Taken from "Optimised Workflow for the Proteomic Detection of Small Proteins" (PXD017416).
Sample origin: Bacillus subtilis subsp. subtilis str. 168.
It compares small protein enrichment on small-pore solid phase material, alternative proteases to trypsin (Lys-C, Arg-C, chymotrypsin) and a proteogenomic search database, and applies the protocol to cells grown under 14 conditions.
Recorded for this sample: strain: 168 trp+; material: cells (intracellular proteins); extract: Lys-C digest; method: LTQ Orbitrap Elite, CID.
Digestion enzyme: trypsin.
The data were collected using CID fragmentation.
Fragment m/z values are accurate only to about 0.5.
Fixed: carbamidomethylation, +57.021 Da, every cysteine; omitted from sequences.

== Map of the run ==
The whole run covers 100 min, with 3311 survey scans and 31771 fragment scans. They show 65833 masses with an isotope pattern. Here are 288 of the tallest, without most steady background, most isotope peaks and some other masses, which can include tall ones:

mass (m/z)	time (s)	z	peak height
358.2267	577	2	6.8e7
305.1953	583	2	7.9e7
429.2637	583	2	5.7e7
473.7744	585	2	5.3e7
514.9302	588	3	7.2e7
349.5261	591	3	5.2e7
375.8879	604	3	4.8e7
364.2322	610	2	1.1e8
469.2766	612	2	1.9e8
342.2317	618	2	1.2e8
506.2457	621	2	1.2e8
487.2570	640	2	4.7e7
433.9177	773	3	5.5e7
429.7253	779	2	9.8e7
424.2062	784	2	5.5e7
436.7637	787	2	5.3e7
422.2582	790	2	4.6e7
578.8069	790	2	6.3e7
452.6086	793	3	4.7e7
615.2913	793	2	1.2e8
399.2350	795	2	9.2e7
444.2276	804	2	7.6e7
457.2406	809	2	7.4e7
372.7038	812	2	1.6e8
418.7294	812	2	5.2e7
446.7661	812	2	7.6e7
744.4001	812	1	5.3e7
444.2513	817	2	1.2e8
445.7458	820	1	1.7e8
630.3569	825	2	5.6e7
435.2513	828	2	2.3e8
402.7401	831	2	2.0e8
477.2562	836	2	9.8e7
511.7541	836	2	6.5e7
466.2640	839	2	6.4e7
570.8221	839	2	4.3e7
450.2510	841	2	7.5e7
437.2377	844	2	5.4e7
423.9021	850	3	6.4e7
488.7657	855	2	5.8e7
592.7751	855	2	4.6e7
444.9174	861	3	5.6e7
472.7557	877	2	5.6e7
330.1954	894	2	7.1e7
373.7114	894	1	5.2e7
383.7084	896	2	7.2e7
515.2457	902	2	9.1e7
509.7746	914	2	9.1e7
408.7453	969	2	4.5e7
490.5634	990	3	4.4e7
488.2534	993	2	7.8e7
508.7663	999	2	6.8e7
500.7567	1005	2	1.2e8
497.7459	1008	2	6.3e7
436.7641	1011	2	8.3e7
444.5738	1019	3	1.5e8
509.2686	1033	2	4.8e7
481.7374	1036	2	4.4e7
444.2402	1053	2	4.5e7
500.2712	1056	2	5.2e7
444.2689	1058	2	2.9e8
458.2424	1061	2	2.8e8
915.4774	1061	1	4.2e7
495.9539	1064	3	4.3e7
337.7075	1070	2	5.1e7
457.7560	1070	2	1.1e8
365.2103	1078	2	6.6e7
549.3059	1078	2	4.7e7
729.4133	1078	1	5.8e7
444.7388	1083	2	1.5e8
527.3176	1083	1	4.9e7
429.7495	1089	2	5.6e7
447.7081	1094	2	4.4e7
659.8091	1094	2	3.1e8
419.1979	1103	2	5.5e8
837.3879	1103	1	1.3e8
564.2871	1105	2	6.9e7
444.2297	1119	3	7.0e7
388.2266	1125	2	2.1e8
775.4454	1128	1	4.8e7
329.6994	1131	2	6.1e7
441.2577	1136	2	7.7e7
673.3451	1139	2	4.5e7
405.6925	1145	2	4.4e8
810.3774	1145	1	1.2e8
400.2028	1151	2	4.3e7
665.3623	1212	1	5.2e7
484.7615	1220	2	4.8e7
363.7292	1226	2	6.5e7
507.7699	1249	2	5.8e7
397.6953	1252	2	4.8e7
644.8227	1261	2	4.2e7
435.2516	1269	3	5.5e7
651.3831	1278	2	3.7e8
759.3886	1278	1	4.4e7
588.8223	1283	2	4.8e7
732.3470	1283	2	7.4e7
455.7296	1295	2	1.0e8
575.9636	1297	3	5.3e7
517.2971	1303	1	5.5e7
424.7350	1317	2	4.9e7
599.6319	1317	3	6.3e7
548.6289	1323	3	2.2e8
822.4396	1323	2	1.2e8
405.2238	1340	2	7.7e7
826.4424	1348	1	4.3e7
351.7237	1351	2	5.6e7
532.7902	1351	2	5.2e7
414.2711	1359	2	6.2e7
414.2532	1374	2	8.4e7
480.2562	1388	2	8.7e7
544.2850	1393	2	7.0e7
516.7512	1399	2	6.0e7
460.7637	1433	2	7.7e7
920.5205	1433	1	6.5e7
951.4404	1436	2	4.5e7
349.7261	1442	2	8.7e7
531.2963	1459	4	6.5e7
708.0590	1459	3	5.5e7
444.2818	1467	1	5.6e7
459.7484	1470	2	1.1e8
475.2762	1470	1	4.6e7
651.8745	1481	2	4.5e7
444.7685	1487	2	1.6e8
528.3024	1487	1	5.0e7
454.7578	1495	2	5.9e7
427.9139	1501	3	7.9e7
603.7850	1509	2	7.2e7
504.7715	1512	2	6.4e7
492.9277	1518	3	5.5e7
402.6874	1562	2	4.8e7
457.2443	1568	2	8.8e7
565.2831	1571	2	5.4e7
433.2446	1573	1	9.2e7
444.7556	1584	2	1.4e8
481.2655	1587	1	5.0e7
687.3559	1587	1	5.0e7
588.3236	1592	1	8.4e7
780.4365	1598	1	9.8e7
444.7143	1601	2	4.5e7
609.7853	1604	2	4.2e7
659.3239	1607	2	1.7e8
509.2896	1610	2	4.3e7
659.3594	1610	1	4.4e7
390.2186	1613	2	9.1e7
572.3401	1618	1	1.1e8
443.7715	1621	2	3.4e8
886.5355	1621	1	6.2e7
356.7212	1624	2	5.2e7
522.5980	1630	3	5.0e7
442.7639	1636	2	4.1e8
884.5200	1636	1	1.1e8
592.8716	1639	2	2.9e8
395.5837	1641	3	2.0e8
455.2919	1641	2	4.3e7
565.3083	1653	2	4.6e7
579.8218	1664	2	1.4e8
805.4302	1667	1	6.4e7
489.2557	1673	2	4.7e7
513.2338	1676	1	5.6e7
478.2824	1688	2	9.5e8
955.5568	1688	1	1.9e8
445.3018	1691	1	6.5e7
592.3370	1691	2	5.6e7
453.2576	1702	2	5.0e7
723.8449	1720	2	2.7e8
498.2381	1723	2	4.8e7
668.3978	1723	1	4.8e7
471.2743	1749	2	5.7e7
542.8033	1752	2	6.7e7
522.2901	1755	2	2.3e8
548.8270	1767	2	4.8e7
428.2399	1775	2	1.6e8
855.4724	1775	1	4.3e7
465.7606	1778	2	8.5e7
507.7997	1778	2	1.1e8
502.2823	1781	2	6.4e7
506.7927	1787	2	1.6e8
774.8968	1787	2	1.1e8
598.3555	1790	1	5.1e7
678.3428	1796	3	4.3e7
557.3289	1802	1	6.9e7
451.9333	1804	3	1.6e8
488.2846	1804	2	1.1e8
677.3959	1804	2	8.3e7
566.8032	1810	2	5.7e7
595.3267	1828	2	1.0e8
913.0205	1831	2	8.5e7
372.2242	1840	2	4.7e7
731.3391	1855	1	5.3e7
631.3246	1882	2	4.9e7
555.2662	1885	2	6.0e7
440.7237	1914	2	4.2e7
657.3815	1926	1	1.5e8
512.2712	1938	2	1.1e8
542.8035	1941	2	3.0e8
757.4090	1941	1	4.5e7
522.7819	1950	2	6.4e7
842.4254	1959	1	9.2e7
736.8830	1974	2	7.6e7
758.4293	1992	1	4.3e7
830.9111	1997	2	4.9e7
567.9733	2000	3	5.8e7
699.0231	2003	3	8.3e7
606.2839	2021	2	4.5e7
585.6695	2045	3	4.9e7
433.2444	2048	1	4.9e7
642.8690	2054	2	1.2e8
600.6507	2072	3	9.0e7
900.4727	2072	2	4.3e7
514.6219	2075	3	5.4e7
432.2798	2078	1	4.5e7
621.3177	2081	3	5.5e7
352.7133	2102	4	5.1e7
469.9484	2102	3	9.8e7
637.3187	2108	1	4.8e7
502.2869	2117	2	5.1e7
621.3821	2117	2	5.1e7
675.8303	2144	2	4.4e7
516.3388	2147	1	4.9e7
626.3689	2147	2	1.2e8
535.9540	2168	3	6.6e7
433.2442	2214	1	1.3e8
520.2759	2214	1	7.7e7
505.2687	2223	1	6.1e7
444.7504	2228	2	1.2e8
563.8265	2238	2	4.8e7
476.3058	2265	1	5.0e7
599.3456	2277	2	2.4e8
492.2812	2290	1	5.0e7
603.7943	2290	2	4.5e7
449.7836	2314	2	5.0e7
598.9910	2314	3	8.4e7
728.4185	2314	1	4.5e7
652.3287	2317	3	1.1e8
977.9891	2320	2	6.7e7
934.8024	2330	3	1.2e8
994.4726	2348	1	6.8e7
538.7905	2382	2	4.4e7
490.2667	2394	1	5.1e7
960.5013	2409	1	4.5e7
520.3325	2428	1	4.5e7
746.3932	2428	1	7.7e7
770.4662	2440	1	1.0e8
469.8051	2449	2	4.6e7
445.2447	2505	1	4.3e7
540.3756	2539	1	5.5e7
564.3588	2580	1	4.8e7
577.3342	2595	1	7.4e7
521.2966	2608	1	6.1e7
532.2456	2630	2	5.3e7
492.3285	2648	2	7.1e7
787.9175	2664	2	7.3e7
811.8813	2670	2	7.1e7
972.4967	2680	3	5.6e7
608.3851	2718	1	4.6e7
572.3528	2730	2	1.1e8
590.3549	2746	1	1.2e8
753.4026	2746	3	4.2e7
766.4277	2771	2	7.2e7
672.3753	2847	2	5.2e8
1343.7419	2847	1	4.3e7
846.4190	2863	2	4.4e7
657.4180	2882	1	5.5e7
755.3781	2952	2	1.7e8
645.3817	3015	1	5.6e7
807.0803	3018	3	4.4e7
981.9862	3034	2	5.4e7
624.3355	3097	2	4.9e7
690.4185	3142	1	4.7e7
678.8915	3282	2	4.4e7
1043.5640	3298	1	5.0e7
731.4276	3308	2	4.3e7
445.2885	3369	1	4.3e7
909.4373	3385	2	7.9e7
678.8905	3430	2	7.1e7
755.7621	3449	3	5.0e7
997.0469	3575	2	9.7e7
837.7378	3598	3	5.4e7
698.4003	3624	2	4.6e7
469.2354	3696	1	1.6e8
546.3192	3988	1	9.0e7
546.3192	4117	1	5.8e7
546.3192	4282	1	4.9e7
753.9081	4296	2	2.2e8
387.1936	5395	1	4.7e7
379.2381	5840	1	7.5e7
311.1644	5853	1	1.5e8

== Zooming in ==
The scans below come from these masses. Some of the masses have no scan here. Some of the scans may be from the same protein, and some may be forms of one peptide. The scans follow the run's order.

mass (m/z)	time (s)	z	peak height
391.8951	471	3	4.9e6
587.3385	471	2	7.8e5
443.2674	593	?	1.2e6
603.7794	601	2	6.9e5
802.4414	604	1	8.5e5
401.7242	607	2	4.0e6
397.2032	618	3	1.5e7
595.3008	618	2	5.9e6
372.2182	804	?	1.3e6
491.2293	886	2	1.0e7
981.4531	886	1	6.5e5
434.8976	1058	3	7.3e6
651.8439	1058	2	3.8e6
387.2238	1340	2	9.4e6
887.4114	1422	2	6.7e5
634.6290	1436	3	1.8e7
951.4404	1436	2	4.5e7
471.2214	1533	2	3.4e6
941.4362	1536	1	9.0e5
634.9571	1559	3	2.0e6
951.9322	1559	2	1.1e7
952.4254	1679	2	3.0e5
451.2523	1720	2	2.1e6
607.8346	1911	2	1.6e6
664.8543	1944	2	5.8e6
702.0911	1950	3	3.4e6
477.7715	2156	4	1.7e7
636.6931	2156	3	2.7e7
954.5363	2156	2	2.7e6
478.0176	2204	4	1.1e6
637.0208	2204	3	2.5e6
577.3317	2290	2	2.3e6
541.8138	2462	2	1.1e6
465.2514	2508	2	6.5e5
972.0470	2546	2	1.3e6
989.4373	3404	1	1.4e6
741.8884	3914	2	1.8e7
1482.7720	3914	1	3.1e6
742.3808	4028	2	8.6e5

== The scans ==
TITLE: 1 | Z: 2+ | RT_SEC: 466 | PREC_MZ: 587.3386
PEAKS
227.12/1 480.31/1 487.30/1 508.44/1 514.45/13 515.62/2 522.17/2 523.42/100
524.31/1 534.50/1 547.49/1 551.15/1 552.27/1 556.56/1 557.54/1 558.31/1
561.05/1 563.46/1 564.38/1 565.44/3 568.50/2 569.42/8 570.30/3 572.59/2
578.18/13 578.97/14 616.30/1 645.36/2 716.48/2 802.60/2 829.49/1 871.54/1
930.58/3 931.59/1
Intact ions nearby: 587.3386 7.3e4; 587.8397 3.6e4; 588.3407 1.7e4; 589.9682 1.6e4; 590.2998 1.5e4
Peptide: SRTIASPSARK
Confidence: near certain
Identified fragments: 514.45 (b10^2+), 578.18 (p-H2O^2+), 930.58 (y9), 716.48 (y7), 931.59 (y9 M+1)

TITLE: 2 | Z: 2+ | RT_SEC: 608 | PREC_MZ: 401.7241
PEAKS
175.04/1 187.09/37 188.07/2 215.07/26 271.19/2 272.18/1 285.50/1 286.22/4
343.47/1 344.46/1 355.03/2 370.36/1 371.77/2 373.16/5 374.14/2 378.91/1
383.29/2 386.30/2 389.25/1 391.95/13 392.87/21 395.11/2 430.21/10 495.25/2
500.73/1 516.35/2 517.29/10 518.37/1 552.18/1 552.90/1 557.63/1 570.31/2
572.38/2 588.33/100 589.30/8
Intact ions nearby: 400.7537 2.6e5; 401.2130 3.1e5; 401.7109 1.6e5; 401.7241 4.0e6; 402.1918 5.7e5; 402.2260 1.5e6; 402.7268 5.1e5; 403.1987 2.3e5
Peptide: TIASPSAR
Confidence: near certain
Identified fragments: 588.33 (y6), 187.09 (a2), 215.07 (b2), 392.87 (p-H2O^2+), 517.29 (y5), 430.21 (y4), 589.30 (y6 M+1), 373.16 (b4), 286.22 (b3), 570.31 (y6-H2O), 374.14 (b4 M+1), 518.37 (y5 M+1)

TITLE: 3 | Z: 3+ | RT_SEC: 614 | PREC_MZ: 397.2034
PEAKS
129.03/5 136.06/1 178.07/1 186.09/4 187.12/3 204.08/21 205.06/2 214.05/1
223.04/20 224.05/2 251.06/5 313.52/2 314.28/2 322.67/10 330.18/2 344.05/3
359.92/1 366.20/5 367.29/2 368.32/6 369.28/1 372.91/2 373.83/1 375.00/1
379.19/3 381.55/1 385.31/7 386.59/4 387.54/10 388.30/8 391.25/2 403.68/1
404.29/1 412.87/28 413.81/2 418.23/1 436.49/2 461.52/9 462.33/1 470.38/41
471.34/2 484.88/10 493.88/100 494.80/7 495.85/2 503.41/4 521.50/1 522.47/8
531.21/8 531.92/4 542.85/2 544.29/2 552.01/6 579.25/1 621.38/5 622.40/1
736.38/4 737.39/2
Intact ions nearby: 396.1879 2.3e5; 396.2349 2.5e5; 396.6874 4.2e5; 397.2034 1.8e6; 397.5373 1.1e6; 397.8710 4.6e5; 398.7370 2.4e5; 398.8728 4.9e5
Peptide: SYDHRIVDGK
Confidence: near certain
Identified fragments: 493.88 (b8^2+), 470.38 (y8^2+), 412.87 (y7^2+), 204.08 (y2), 223.04 (a2), 484.88 (b8-H2O^2+), 461.52 (y8-H2O^2+ or y8-NH3^2+), 522.47 (b9^2+), 531.21 (y5), 552.01 (y9^2+), 366.20 (b3), 129.03 (y1-H2O), 251.06 (b2), 386.59 (b6^2+), 186.09 (y2-H2O), 436.49 (b7^2+)

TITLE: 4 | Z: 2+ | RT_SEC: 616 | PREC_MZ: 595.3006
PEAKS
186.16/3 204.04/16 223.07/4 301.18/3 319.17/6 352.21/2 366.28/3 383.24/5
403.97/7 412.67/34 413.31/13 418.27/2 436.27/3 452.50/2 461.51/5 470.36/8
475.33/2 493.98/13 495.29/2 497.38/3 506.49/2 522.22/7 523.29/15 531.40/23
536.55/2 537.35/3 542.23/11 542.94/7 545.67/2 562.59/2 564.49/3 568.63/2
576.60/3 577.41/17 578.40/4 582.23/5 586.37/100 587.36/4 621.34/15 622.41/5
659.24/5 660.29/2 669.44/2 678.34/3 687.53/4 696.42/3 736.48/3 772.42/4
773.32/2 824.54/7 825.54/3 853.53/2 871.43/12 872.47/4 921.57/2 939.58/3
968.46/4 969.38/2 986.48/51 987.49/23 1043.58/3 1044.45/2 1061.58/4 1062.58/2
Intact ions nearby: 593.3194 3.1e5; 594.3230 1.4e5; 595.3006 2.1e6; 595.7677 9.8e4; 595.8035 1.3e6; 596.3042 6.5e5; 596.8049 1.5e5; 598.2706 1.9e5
The same neutral mass as scan 3, in a different charge state and at about the same time. Recurring here: scan 3's b3, b8^2+, y2, y5, y7^2+ and y8^2+.
Peptide: SYDHRIVDGK
Confidence: near certain
Identified fragments: 586.37 (p-H2O^2+), 986.48 (b8), 412.67 (y7^2+), 531.40 (y5), 987.49 (b8 M+1), 204.04 (y2), 493.98 (b8^2+), 871.43 (b7), 470.36 (y8^2+), 824.54 (y7), 319.17 (y3), 659.24 (b5), 872.47 (b7 M+1), 968.46 (b8-H2O), 223.07 (a2), 772.42 (b6), 687.53 (y6), 939.58 (y8), 1043.58 (b9), 186.16 (y2-H2O), 301.18 (y3-H2O), 825.54 (y7 M+1), 366.28 (b3), 660.29 (b5 M+1), 1044.45 (b9 M+1), 773.32 (b6 M+1), 669.44 (y6-H2O), 418.27 (y4)

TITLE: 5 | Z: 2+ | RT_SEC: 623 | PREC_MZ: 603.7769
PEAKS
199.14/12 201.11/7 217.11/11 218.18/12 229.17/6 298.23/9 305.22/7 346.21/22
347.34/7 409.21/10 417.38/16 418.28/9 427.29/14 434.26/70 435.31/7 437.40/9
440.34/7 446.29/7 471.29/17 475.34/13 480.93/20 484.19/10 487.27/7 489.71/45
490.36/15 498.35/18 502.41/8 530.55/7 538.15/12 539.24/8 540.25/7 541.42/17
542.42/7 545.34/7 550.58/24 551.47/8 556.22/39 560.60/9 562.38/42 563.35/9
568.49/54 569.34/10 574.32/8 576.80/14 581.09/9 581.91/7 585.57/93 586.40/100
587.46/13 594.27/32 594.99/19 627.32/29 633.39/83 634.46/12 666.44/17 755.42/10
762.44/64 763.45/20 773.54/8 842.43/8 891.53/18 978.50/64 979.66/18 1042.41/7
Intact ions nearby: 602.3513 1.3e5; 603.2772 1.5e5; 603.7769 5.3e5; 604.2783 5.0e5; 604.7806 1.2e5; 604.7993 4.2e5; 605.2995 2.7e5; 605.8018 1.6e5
Peptide: EVSEEAQSEAK
Confidence: near certain
Identified fragments: 633.39 (y6), 434.26 (y4), 978.50 (y9), 762.44 (y7), 489.71 (y9^2+), 562.38 (y5), 556.22 (b5-H2O), 627.32 (b6-H2O), 763.45 (y7 M+1), 594.99 (p-H2O^2+), 891.53 (y8), 979.66 (y9 M+1), 427.29 (b4-H2O), 218.18 (y2), 634.46 (y6 M+1), 755.42 (b7-H2O), 563.35 (y5 M+1), 298.23 (b3-H2O), 574.32 (b5), 773.54 (b7), 842.43 (b8-H2O), 435.31 (y4 M+1), 1042.41 (b10-H2O), 446.29 (y8^2+), 545.34 (y5-NH3), 229.17 (b2)

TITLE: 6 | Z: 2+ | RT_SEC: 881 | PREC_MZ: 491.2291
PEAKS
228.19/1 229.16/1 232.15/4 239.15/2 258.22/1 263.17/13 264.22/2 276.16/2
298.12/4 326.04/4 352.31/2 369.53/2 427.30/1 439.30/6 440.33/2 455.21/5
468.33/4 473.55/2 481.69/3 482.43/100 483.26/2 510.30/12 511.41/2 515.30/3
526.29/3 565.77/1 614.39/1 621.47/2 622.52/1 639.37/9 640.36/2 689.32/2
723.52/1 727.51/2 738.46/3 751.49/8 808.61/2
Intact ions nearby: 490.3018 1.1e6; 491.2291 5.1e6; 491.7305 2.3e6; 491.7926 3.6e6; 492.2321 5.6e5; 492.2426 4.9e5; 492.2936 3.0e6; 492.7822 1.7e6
Peptide: QDVEAYEK
Confidence: near certain
Identified fragments: 482.43 (p-H2O^2+), 510.30 (y4), 639.37 (y5), 439.30 (y3), 455.21 (b4-NH3), 515.30 (a5), 526.29 (b5-NH3), 738.46 (y6), 621.47 (y5-H2O), 640.36 (y5 M+1), 511.41 (y4 M+1), 440.33 (y3 M+1), 622.52 (y5-H2O M+1)

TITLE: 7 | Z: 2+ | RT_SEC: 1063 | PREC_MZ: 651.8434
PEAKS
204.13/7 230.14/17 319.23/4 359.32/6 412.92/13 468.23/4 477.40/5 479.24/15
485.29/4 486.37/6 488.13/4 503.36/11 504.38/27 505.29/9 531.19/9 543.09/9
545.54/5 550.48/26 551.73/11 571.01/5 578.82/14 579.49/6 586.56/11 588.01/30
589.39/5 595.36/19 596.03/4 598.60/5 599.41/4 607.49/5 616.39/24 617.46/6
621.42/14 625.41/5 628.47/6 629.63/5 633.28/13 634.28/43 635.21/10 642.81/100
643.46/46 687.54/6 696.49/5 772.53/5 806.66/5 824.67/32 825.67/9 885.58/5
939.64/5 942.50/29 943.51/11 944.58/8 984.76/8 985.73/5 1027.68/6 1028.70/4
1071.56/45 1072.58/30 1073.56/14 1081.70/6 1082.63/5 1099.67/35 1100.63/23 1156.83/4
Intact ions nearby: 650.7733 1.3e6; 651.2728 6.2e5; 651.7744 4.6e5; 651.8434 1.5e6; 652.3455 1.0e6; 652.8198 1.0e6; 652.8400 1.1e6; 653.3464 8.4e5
Against scan 3, this peptide measures about 113.08 Da heavier. The peaks in common include scan 3's y2, y5, y7^2+ and y9^2+. Moved by the same mass, divided by the ion's charge: scan 3's b3 to 479.24 (b4 here), b8^2+ to 550.48 (b9^2+ here).
Peptide: LSYDHRIVDGK
Confidence: near certain
Identified fragments: 642.81 (p-H2O^2+), 1099.67 (b9), 824.67 (y7), 550.48 (b9^2+), 616.39 (b5), 1100.63 (b9 M+1), 595.36 (y10^2+), 479.24 (b4), 412.92 (y7^2+), 586.56 (y10-H2O^2+), 551.73 (y9^2+), 531.19 (y5), 825.67 (y7 M+1), 543.09 (y9-H2O^2+), 984.76 (b8), 204.13 (y2), 617.46 (b5 M+1), 687.54 (y6), 1081.70 (b9-H2O), 985.73 (b8 M+1), 885.58 (b7), 772.53 (b6), 939.64 (y8), 806.66 (y7-H2O), 319.23 (y3), 1156.83 (b10)

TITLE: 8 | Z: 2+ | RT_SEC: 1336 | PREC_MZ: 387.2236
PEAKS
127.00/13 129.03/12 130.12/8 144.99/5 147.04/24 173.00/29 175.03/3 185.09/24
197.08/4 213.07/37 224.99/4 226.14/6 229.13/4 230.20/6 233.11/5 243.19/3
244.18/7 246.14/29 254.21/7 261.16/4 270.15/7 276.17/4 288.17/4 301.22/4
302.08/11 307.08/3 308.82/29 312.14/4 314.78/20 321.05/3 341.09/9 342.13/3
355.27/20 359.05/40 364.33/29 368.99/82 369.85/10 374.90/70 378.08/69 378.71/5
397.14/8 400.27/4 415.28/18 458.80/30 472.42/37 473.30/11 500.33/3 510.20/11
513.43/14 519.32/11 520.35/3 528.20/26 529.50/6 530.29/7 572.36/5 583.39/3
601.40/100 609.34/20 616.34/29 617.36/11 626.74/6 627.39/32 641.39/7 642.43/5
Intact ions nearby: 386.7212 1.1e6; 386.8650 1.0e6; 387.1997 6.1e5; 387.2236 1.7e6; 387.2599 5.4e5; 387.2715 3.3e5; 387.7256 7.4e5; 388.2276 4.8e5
Peptide: GDELIVK
Confidence: very likely
Identified fragments: 601.40 (y5), 378.08 (p-H2O^2+), 359.05 (y3 or y6^2+), 472.42 (y4), 627.39 (b6), 173.00 (b2), 246.14 (y2), 528.20 (b5), 147.04 (y1), 609.34 (b6-H2O), 415.28 (b4), 129.03 (y1-H2O), 302.08 (b3), 510.20 (b5-H2O), 473.30 (y4 M+1), 397.14 (b4-H2O), 144.99 (a2), 301.22 (y5^2+), 229.13 (y2-NH3), 583.39 (y5-H2O)

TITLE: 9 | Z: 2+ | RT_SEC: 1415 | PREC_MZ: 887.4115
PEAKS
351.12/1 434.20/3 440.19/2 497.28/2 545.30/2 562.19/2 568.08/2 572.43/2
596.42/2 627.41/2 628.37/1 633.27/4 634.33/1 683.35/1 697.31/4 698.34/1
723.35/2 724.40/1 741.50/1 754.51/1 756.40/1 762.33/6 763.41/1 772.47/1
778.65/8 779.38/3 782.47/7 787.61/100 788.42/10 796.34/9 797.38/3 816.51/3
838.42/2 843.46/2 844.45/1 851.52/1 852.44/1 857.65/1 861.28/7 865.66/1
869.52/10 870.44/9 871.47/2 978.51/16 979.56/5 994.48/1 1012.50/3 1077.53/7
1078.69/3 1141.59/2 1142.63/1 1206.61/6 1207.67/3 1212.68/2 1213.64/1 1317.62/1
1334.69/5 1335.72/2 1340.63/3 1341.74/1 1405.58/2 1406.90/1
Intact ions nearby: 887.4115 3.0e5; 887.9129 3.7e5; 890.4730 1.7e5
Against scan 5, the neutral mass is about 567.27 Da heavier. Recurring here: scan 5's y4, y6, y7 and y9. Shifted by that mass: scan 5's b2 to 796.34 (b8 here), b5 to 1141.59 (b11 here), b7 to 1340.63 (b13 here).
Peptide: AEPAAQEVSEEAQSEAK
Confidence: near certain
Identified fragments: 787.61 (y15^2+), 978.51 (y9), 796.34 (b8), 1077.53 (y10), 762.33 (y7), 1206.61 (y11), 979.56 (y9 M+1), 1334.69 (y12), 633.27 (y6), 697.31 (b7), 434.20 (y4), 797.38 (b8 M+1), 1078.69 (y10 M+1), 779.38 (b8-NH3), 1012.50 (b10), 1207.67 (y11 M+1), 1340.63 (b13), 1141.59 (b11), 1335.72 (y12 M+1), 440.19 (b5), 1341.74 (b13 M+1), 634.33 (y6 M+1), 698.34 (b7 M+1), 763.41 (y7 M+1), 1142.63 (b11 M+1)

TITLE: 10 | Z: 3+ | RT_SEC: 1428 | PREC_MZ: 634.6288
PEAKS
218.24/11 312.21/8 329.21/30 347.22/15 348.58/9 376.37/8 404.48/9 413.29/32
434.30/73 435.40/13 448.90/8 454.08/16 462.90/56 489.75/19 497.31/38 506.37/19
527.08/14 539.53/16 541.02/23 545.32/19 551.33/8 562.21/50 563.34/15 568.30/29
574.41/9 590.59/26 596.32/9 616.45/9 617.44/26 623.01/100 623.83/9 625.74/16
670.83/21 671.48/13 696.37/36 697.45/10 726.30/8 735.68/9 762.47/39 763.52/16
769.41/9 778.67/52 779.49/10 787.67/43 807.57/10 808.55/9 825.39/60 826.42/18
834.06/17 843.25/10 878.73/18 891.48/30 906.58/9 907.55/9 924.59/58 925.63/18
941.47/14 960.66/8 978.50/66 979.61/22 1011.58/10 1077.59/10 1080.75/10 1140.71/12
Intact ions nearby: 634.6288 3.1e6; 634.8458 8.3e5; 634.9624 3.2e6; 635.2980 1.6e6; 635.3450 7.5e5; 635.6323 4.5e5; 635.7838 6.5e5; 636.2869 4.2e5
Relative to scan 9, this peptide measures about 128.06 Da heavier. The peaks in common include that scan's y4, y7, y9, y10 and y15^2+. Moved by the same mass: that scan's b5 to 568.30 (b6 here), b7 to 825.39 (b8 here), b8 to 924.59 (b9 here), b10 to 1140.71 (b11 here).
Peptide: QAEPAAQEVSEEAQSEAK
Confidence: near certain
Identified fragments: 434.30 (y4), 978.50 (y9), 825.39 (b8), 924.59 (b9), 462.90 (b9^2+), 778.67 (b15^2+), 562.21 (y5), 787.67 (y15^2+), 762.47 (y7), 497.31 (b5), 696.37 (b7), 413.29 (b8^2+), 891.48 (y8), 329.21 (b3), 568.30 (b6), 979.61 (y9 M+1), 670.83 (b13^2+), 506.37 (b10^2+), 545.32 (y5-NH3), 489.75 (y9^2+), 878.73 (b17^2+ or y17-H2O^2+), 925.63 (b9 M+1), 826.42 (b8 M+1), 834.06 (b16-H2O^2+), 763.52 (y7 M+1), 539.53 (y10^2+), 563.34 (y5 M+1), 347.22 (y3), 435.40 (y4 M+1), 1140.71 (b11), 218.24 (y2), 697.45 (b7 M+1), 1011.58 (b10), 1077.59 (y10), 769.41 (b15-H2O^2+), 312.21 (b3-NH3), 551.33 (b6-NH3)

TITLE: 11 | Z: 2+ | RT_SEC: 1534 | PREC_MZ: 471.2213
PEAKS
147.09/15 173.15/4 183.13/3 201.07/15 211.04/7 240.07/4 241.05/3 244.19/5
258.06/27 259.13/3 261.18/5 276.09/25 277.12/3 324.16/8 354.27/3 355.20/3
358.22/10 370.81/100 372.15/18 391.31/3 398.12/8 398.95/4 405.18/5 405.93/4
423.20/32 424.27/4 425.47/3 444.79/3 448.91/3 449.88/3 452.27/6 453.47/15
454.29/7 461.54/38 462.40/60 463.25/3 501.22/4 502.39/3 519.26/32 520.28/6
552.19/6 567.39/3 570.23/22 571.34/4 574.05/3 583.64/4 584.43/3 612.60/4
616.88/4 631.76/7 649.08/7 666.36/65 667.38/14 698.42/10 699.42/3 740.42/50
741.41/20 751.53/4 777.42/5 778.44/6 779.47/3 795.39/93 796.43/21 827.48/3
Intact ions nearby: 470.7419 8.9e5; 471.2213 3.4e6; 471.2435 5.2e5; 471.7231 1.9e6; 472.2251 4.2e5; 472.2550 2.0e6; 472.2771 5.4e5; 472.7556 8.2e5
Peptide: KDQFFEQ
Confidence: near certain
Identified fragments: 795.39 (b6), 666.36 (b5), 462.40 (p-H2O^2+), 423.20 (y3), 519.26 (b4), 258.06 (y2-H2O), 276.09 (y2), 570.23 (y4), 796.43 (b6 M+1), 372.15 (b3), 147.09 (y1), 667.38 (b5 M+1), 698.42 (y5), 552.19 (y4-H2O), 778.44 (b6-NH3), 520.28 (b4 M+1), 405.18 (y3-H2O), 244.19 (b2), 777.42 (b6-H2O), 571.34 (y4 M+1), 501.22 (b4-H2O), 424.27 (y3 M+1), 355.20 (b3-NH3), 779.47 (b6-NH3 M+1), 354.27 (b3-H2O), 699.42 (y5 M+1)

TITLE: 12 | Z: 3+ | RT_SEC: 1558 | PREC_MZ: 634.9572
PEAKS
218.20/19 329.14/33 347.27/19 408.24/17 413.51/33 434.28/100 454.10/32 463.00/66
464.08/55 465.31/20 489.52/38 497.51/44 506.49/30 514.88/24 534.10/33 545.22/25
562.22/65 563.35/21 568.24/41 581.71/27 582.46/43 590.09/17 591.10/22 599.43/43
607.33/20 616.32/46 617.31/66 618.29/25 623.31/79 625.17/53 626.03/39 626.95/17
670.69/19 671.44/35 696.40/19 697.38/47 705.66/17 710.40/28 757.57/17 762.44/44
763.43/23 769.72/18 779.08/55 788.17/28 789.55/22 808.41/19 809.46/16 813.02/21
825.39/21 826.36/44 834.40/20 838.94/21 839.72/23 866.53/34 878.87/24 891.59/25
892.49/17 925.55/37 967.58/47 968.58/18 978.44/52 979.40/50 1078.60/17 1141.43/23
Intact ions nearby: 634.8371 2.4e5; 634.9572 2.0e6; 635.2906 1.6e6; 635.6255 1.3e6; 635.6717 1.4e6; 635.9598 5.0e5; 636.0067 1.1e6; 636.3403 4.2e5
Against scan 10, the neutral mass is about 0.99 Da heavier. The peaks in common include scan 10's y3, y4, y5, y7, y8, y9, y9^2+ and y15^2+.
Peptide: QAEPAAQ[+0.9840]EVSEEAQSEAK
Confidence: very likely
Alternative assignments: Q[+0.9840]AEPAAQEVSEEAQSEAK - long shot
Positional isomers that this scan does not fully resolve.
Identified fragments (top candidate): 434.28 (y4), 562.22 (y5), 779.08 (b15^2+), 978.44 (y9), 697.38 (b7), 826.36 (b8), 762.44 (y7), 568.24 (b6), 489.52 (y9^2+), 925.55 (b9), 671.44 (b13^2+), 329.14 (b3), 788.17 (y15^2+), 891.59 (y8), 545.22 (y5-NH3), 878.87 (b17^2+ or y17-H2O^2+), 1141.43 (b11), 763.43 (y7 M+1), 563.35 (y5 M+1), 834.40 (b16-H2O^2+), 347.27 (y3), 808.41 (b8-H2O), 218.20 (y2), 892.49 (y8 M+1), 408.24 (b4-H2O)

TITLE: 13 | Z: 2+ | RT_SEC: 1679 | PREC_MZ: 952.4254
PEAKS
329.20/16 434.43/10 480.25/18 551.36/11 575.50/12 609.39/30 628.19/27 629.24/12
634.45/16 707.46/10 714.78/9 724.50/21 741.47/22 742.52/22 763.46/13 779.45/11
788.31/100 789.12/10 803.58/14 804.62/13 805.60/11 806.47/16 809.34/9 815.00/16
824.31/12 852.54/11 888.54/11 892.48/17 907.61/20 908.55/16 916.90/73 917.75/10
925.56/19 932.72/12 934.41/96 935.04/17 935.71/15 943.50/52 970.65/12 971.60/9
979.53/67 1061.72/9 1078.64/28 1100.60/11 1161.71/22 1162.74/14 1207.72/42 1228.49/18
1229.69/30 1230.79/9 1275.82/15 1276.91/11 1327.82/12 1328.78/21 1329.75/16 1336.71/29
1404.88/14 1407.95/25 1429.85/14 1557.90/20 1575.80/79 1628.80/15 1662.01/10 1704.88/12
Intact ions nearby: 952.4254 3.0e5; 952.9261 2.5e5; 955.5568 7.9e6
Relative to scan 12, this peptide measures about 0.99 Da heavier. Shared peaks include scan 12's b3, b9, y4 and y15^2+.
Peptide: QAEPAAQ[+0.9840]EVSEEAQ[+0.9840]SEAK
Confidence: near certain
Identified fragments: 788.31 (y15^2+), 1575.80 (y15), 979.53 (y9), 943.50 (p-H2O^2+), 1207.72 (y11), 1336.71 (y12), 1078.64 (y10), 1557.90 (b15 or y15-H2O), 907.61 (b9-H2O), 925.56 (b9), 480.25 (b5-NH3), 892.48 (y8), 634.45 (y6), 329.20 (b3), 763.46 (y7), 1704.88 (y16), 551.36 (b6-NH3), 888.54 (y17^2+), 434.43 (y4)

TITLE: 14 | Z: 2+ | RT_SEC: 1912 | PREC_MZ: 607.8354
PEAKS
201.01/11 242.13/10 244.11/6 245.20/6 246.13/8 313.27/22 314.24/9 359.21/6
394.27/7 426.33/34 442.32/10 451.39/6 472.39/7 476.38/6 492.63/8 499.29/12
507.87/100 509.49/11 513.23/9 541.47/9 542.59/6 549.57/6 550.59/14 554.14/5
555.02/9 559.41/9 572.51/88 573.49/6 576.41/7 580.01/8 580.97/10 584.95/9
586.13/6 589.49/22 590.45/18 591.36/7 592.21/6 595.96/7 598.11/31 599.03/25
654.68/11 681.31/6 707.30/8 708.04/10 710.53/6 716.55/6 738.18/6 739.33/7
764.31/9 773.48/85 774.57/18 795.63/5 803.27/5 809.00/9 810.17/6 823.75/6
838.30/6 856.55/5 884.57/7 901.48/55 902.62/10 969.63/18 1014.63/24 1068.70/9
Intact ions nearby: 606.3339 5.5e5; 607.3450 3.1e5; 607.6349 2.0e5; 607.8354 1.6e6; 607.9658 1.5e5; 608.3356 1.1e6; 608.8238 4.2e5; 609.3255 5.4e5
Against scan 8, the neutral mass is about 441.22 Da heavier. Recurring here: scan 8's y2 and y4. Shifted by that mass: that scan's b4 to 856.55 (b8 here), b5 to 969.63 (b9 here), b6 to 1068.70 (b10 here).
Peptide: AEIQGDELIVK
Confidence: near certain
Identified fragments: 507.87 (y9^2+), 572.51 (y10^2+), 773.48 (y7), 901.48 (y8), 1014.63 (y9), 969.63 (b9), 774.57 (y7 M+1), 499.29 (b5), 201.01 (b2), 442.32 (b4), 902.62 (y8 M+1), 1068.70 (b10), 246.13 (y2), 472.39 (y4), 884.57 (y8-NH3), 838.30 (b8-H2O), 359.21 (y3), 716.55 (y6), 451.39 (y8^2+), 856.55 (b8)

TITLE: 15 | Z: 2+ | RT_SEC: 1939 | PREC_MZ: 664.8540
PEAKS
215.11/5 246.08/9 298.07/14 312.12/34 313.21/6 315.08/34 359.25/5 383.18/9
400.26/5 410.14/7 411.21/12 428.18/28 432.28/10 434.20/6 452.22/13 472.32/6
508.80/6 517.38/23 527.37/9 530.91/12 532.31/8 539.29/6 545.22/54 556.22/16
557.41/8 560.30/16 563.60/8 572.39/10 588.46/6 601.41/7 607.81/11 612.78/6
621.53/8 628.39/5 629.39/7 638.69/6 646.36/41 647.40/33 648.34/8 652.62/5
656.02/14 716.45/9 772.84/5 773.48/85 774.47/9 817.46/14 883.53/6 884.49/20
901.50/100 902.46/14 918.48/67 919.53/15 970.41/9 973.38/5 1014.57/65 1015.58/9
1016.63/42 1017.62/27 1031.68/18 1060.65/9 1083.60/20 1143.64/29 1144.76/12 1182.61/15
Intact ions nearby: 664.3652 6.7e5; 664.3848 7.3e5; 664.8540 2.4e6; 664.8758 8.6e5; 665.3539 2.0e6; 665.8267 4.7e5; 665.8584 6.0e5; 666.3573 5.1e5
Relative to scan 14, the neutral mass is about 114.04 Da heavier. Recurring here: that scan's y2, y3, y4, y6, y7, y8, y9 and y10^2+. Moved by the same mass: that scan's b2 to 315.08 (b3 here), b4 to 556.22 (b5 here), b8 to 970.41 (b9 here), b9 to 1083.60 (b10 here), b10 to 1182.61 (b11 here).
Peptide: NAEIQGDELIVK
Confidence: near certain
Identified fragments: 901.50 (y8), 773.48 (y7), 1014.57 (y9), 315.08 (b3), 1143.64 (y10), 428.18 (b4), 884.49 (y8-NH3), 1083.60 (b10), 556.22 (b5), 1182.61 (b11), 656.02 (p-H2O^2+), 298.07 (b3-NH3), 902.46 (y8 M+1), 1144.76 (y10 M+1), 411.21 (b4-NH3), 607.81 (y11^2+), 572.39 (y10^2+), 246.08 (y2), 970.41 (b9), 1015.58 (y9 M+1), 716.45 (y6), 774.47 (y7 M+1), 557.41 (b5 M+1), 410.14 (b4-H2O), 601.41 (y5), 472.32 (y4), 883.53 (y8-H2O), 539.29 (b5-NH3), 359.25 (y3), 400.26 (a4)

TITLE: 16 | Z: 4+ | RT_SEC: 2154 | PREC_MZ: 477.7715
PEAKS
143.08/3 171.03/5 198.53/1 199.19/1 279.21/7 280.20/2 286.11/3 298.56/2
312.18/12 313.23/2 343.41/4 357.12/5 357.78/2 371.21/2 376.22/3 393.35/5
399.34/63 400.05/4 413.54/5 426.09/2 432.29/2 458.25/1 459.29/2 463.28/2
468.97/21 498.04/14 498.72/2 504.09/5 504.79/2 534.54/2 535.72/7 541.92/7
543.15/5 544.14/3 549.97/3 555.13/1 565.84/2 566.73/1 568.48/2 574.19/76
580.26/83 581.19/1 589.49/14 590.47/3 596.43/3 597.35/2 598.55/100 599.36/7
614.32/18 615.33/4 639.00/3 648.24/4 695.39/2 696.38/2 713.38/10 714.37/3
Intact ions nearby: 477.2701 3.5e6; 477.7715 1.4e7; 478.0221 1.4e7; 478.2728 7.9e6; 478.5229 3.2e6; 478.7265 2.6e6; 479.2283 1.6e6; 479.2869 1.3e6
Peptide: GIDLSQVPTGDPLGRVRK
Confidence: near certain
Identified fragments: 598.55 (y11^2+), 580.26 (y16^3+), 574.19 (y16-H2O^3+), 399.34 (b4 or y11^3+), 614.32 (b6), 498.04 (y14-H2O^3+), 589.49 (y11-H2O^2+), 713.38 (b7), 171.03 (b2), 143.08 (a2), 714.37 (b7 M+1), 549.97 (y10^2+), 286.11 (b3), 695.39 (b7-H2O)

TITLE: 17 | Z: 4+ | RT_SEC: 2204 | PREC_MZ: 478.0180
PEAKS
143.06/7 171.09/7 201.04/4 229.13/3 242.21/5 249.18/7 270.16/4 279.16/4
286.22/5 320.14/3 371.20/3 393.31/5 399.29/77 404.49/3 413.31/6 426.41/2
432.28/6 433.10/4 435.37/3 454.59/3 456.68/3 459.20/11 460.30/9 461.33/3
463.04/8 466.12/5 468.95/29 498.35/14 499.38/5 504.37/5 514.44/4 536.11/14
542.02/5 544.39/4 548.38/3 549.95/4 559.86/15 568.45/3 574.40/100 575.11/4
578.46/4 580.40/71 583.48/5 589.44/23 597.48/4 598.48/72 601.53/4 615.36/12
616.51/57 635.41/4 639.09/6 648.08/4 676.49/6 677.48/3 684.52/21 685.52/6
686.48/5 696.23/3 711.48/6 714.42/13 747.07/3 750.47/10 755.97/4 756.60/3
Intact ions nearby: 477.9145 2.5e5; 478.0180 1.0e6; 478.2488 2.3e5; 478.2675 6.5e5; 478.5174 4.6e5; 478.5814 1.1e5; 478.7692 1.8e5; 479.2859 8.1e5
Relative to scan 16, this peptide measures about 0.99 Da heavier. Recurring here: that scan's b2, y10^2+, y11^2+ and y16^3+.
Peptide: GIDLSQ[+0.9840]VPTGDPLGRVRK
Confidence: very likely
Identified fragments: 399.29 (b4), 598.48 (y11^2+), 580.40 (y16^3+), 589.44 (y11-H2O^2+), 714.42 (b7), 615.36 (b6 or y5), 171.09 (b2), 711.48 (y6-NH3), 755.97 (y14^2+), 549.95 (y10^2+)

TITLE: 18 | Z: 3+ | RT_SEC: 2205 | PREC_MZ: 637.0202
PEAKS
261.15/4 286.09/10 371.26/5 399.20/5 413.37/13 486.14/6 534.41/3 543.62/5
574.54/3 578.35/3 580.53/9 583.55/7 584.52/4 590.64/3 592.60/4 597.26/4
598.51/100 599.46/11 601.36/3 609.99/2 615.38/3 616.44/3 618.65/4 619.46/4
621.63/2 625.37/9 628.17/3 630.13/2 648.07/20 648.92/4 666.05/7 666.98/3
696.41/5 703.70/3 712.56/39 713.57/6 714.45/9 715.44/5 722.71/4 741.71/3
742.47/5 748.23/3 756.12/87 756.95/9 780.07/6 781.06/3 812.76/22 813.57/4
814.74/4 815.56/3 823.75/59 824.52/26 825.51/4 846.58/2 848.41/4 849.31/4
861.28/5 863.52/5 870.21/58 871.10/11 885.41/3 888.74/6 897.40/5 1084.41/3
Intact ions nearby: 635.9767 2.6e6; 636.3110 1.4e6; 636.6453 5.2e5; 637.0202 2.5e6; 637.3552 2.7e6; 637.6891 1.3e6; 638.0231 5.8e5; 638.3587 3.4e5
Same neutral mass as scan 17, at another charge and at about the same time. Recurring here: scan 17's b4, b7, y11^2+, y14^2+ and y16^3+.
Peptide: GIDLSQ[+0.9840]VPTGDPLGRVRK
Confidence: very likely
Identified fragments: 598.51 (y11^2+), 756.12 (y14^2+), 870.21 (y16^2+), 712.56 (y13^2+), 812.76 (y15^2+), 648.07 (y12^2+ or b13^2+), 413.37 (y7^2+), 286.09 (b3), 714.45 (b7), 580.53 (y16^3+), 486.14 (b5), 399.20 (b4), 715.44 (b7 M+1), 1084.41 (b11)

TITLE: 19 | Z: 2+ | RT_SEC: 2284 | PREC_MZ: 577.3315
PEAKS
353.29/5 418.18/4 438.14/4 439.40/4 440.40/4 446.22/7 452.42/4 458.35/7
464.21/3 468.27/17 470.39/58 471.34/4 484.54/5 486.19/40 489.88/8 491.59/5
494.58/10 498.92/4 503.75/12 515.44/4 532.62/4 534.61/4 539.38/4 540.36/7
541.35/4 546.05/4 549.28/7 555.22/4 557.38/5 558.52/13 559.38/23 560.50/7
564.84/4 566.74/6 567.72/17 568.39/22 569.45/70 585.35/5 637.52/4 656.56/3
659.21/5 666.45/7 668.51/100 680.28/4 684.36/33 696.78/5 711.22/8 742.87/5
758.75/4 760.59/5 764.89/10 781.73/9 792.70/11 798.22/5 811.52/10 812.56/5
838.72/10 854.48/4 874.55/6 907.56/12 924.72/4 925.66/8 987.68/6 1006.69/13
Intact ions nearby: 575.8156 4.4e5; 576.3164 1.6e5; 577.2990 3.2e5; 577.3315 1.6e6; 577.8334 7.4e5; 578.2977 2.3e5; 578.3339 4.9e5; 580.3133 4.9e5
Peptide: ADEGLVVPVVR
Confidence: near certain
Identified fragments: 668.51 (y6), 569.45 (y5), 470.39 (y4), 486.19 (b5), 684.36 (b7), 568.39 (p-H2O^2+), 468.27 (b5-H2O), 838.72 (y8), 781.73 (y7), 666.45 (b7-H2O), 585.35 (b6), 471.34 (y4 M+1), 452.42 (y4-H2O)

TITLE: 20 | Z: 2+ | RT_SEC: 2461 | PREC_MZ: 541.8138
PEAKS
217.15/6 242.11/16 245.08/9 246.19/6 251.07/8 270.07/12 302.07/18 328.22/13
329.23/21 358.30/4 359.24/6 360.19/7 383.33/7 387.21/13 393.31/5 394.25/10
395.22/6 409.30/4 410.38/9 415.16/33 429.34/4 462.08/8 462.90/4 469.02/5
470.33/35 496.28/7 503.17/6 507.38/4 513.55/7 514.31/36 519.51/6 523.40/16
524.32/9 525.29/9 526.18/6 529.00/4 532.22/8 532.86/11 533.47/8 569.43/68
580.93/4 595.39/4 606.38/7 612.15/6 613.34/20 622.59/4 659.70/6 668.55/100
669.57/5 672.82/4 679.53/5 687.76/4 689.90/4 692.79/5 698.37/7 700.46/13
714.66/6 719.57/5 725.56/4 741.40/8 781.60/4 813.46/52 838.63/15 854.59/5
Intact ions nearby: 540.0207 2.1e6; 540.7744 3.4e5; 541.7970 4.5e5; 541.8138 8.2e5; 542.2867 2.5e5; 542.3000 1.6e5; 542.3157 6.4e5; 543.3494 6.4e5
Against scan 19, the neutral mass is about 71.04 Da lighter. The peaks in common include scan 19's y4, y5, y6, y7 and y8. Shifted by that mass: that scan's b5 to 415.16 (b4 here), b6 to 514.31 (b5 here), b7 to 613.34 (b6 here).
Peptide: DEGLVVPVVR
Confidence: near certain
Identified fragments: 668.55 (y6), 569.43 (y5), 514.31 (b5), 470.33 (y4), 415.16 (b4), 613.34 (b6), 302.07 (b3), 838.63 (y8), 387.21 (a4), 532.86 (p-H2O^2+), 245.08 (b2), 496.28 (b5-H2O), 217.15 (a2), 669.57 (y6 M+1), 595.39 (b6-H2O), 781.60 (y7)

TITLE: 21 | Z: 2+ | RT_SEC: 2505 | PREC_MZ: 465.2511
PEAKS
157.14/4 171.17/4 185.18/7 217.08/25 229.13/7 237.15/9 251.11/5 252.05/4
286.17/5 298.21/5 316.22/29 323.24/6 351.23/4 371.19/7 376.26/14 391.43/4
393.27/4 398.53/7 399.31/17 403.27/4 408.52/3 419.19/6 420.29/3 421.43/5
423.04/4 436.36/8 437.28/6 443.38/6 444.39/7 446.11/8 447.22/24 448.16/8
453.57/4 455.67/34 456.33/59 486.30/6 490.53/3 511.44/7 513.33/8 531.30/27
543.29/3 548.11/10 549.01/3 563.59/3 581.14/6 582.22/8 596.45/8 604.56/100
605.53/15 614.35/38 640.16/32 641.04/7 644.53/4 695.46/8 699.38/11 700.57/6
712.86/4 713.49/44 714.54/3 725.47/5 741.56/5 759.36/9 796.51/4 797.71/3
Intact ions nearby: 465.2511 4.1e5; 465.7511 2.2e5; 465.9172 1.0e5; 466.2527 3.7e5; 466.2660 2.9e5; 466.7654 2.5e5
Relative to scan 16, this peptide measures about 978.57 Da lighter. Recurring here: that scan's b2, b3, b6 and b7.
Peptide: GIDLSQVPT
Confidence: near certain
Identified fragments: 456.33 (p-H2O^2+), 713.49 (b7), 614.35 (b6), 316.22 (y3), 531.30 (y5), 217.08 (y2), 399.31 (b4), 759.36 (y7), 513.33 (y5-H2O), 695.46 (b7-H2O), 596.45 (b6-H2O), 444.39 (y4), 486.30 (b5), 298.21 (y3-H2O), 286.17 (b3), 171.17 (b2), 644.53 (y6), 714.54 (b7 M+1)

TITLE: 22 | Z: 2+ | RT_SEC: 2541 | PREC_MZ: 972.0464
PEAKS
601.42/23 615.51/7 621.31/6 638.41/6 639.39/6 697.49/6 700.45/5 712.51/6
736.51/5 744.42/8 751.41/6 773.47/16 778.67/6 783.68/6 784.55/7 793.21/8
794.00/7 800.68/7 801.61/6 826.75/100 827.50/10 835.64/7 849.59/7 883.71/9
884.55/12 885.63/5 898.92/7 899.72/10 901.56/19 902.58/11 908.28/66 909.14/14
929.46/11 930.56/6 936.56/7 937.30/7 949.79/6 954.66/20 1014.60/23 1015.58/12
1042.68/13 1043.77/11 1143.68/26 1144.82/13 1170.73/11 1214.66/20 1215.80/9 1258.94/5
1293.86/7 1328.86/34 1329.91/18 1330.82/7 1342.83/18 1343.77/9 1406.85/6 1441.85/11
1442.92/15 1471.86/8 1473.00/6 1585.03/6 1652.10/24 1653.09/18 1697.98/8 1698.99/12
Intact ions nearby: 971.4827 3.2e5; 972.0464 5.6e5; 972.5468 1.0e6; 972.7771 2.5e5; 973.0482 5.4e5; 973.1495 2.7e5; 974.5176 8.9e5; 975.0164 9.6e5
Against scan 15, this peptide measures about 614.38 Da heavier. Shared peaks include that scan's y5, y7, y8, y9 and y10. Moved by the same mass: scan 15's b3 to 929.46 (b8 here), b4 to 1042.68 (b9 here), b5 to 1170.73 (b10 here), b9 to 1585.03 (b14 here), b10 to 1697.98 (b15 here).
Peptide: KYPLLNAEIQGDELIVK
Confidence: near certain
Identified fragments: 826.75 (y15^2+), 908.28 (y16^2+), 1328.86 (y12), 1143.68 (y10), 1652.10 (y15), 601.42 (y5), 1014.60 (y9), 1214.66 (y11), 901.56 (y8), 1653.09 (y15 M+1), 1342.83 (b12), 1329.91 (y12 M+1), 773.47 (y7), 1042.68 (b9), 1144.82 (y10 M+1), 1015.58 (y9 M+1), 884.55 (y8-NH3), 1441.85 (y13), 929.46 (b8), 902.58 (y8 M+1), 1170.73 (b10), 1343.77 (b12 M+1), 1215.80 (y11 M+1), 793.21 (b14^2+), 1697.98 (b15), 1471.86 (b13), 615.51 (b5), 1585.03 (b14), 712.51 (b6-NH3), 930.56 (b8 M+1), 1473.00 (b13 M+1), 885.63 (y8-NH3 M+1)

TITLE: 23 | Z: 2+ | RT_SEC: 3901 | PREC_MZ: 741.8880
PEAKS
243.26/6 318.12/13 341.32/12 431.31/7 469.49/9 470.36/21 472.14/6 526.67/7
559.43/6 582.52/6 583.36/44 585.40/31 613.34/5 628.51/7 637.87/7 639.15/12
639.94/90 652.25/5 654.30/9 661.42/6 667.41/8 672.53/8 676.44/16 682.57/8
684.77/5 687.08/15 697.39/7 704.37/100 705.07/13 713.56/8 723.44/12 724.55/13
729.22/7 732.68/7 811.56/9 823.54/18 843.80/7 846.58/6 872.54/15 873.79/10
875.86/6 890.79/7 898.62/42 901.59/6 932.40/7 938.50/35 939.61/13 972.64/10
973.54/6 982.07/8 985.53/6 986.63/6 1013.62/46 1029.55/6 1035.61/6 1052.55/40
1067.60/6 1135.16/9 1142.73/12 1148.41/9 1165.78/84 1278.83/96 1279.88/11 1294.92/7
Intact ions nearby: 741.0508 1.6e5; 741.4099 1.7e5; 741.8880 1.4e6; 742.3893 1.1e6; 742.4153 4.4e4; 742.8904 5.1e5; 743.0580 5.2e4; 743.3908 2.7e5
Peptide: NLLEDPEQLLLEG
Confidence: near certain
Identified fragments: 1278.83 (b11), 1165.78 (b10), 1013.62 (y9), 898.62 (y8), 1052.55 (b9), 585.40 (b5), 470.36 (b4), 318.12 (y3), 1142.73 (y10), 341.32 (b3), 1279.88 (b11 M+1), 811.56 (b7), 672.53 (y6), 682.57 (b6), 431.31 (y4), 1035.61 (b9-NH3)

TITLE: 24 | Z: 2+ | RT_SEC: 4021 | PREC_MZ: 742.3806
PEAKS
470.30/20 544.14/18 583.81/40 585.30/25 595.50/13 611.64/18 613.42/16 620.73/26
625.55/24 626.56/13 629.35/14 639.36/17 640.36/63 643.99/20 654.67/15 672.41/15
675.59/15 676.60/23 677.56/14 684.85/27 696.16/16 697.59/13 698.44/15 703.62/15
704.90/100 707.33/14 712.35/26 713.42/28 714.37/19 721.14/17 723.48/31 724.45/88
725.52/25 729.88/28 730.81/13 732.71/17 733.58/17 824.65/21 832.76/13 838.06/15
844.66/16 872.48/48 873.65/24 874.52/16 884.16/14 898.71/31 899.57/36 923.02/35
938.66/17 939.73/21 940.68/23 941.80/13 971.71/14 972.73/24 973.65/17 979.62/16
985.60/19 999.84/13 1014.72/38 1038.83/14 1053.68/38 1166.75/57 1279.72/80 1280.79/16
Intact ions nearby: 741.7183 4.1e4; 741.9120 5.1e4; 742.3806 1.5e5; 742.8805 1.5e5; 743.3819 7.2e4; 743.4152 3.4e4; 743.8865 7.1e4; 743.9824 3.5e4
Peptide: NLLEDPEQ[+0.9840]LLLEG
Confidence: likely
Identified fragments: 1279.72 (b11), 1166.75 (b10), 1053.68 (b9), 1014.72 (y9), 899.57 (y8), 585.30 (b5), 940.68 (b8), 470.30 (b4), 1280.79 (b11 M+1), 941.80 (b8 M+1)

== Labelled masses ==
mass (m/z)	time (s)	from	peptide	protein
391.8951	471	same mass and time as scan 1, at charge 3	SRTIASPSARK	odhB
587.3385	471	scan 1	SRTIASPSARK	odhB
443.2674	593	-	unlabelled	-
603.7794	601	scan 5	EVSEEAQSEAK	odhB
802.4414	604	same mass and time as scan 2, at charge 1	TIASPSAR	odhB
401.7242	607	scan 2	TIASPSAR	odhB
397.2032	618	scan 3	SYDHRIVDGK	odhB
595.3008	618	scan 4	SYDHRIVDGK	odhB
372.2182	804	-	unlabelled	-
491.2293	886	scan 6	QDVEAYEK	odhB
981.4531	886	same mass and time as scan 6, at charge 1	QDVEAYEK	odhB
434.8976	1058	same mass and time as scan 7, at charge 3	LSYDHRIVDGK	odhB
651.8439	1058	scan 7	LSYDHRIVDGK	odhB
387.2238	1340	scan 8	GDELIVK	odhB (or a close relative)
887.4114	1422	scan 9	AEPAAQEVSEEAQSEAK	odhB
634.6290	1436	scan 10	QAEPAAQEVSEEAQSEAK	odhB
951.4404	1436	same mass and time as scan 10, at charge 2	QAEPAAQEVSEEAQSEAK	odhB
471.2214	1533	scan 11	KDQFFEQ	odhB
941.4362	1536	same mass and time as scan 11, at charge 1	KDQFFEQ	odhB
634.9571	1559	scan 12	QAEPAAQ[+0.9840]EVSEEAQSEAK (site uncertain)	odhB
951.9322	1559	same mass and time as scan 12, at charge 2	QAEPAAQ[+0.9840]EVSEEAQSEAK (site uncertain)	odhB
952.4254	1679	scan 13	QAEPAAQ[+0.9840]EVSEEAQ[+0.9840]SEAK	odhB
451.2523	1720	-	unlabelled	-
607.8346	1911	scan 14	AEIQGDELIVK	odhB
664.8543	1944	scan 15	NAEIQGDELIVK	odhB
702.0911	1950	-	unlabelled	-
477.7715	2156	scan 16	GIDLSQVPTGDPLGRVRK	odhB
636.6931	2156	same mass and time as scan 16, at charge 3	GIDLSQVPTGDPLGRVRK	odhB
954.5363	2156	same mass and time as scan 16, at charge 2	GIDLSQVPTGDPLGRVRK	odhB
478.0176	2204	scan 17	GIDLSQ[+0.9840]VPTGDPLGRVRK	odhB
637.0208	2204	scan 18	GIDLSQ[+0.9840]VPTGDPLGRVRK	odhB
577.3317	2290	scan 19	ADEGLVVPVVR	odhB
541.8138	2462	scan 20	DEGLVVPVVR	odhB
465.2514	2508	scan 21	GIDLSQVPT	odhB
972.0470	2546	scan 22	KYPLLNAEIQGDELIVK	odhB
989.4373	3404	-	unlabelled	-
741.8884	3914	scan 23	NLLEDPEQLLLEG	odhB
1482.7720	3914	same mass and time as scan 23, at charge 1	NLLEDPEQLLLEG	odhB
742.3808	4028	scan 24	NLLEDPEQ[+0.9840]LLLEG (uncertain)	odhB, if the peptide is right

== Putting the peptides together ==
- Scans 1, 2, 3, 4, 5, 6, 7, 8, 9, 10, 11, 12, 13, 14, 15, 16, 17, 18, 19, 20, 21, 22 and 23: 18 peptides of Dihydrolipoyllysine-residue succinyltransferase component of 2-oxoglutarate dehydrogenase complex (odhB, P16263). These scans cover residues 102-130, 136-161, 232-238, 259-275, 286-296, 384-394 and 405-417 of its 417 residues. 1 of the peptides could also come from a close relative. Scan 24 may belong here too.